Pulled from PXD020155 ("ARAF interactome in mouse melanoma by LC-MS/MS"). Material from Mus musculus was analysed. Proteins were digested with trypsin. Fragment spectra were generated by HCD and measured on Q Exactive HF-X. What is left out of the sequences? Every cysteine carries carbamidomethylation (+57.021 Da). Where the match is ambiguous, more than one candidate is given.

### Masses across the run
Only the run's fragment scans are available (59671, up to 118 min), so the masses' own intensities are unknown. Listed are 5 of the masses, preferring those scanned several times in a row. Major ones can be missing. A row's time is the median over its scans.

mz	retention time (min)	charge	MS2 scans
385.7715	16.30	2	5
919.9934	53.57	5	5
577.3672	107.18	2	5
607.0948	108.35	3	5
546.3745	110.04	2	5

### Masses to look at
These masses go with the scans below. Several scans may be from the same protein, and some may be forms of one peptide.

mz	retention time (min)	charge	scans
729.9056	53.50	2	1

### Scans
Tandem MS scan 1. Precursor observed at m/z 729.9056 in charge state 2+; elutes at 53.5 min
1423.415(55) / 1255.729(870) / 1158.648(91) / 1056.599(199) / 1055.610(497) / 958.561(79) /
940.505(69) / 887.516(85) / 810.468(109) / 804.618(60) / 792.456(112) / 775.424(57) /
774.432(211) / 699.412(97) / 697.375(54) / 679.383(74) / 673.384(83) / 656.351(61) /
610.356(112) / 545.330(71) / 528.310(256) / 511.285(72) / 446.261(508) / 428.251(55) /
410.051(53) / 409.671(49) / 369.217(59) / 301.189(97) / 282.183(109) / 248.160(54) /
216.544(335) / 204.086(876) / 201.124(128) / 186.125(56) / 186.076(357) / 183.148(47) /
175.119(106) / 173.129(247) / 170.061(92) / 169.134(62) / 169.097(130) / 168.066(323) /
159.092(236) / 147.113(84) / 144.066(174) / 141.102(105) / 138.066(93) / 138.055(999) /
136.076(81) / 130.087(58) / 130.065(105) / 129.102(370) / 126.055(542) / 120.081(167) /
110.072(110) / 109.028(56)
Best match: SLPALTQVPTTK with O-linked sugar of composition HexNAc1 (+203.079 Da) (unlocalised) (prob. 90%)
From: La-related protein 4B (Larp4b, Q6A0A2)
Peak assignments: 129.10: y1-H2O; 130.09: y1-NH3; 138.06: HexNAc fragment; 141.10: PA-CO internal; 144.07: HexNAc fragment; 147.11: y1; 168.07: HexNAc-2H2O; 169.10: PA internal; 173.13: a2; 186.08: HexNAc-H2O; 201.12: b2; 204.09: HexNAc; 248.16: y2; 282.18: LPA internal; 369.22: b4; 428.25: y4-H2O; 446.26: y4; 511.29: PALTQ internal; 528.31: y10^2; 545.33: y5; 610.36: PALTQV internal; 656.35: y6-NH3; 673.38: y6; 774.43: y7; 792.46: b8-H2O; 810.47: b8; 887.52: y8; 958.56: y9; 1055.61: y10; 1255.73: Y0

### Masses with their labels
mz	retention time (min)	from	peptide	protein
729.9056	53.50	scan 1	SLPALTQVPTTK plus O-linked sugar of composition HexNAc1 (+203.079 Da), site not determined	Larp4b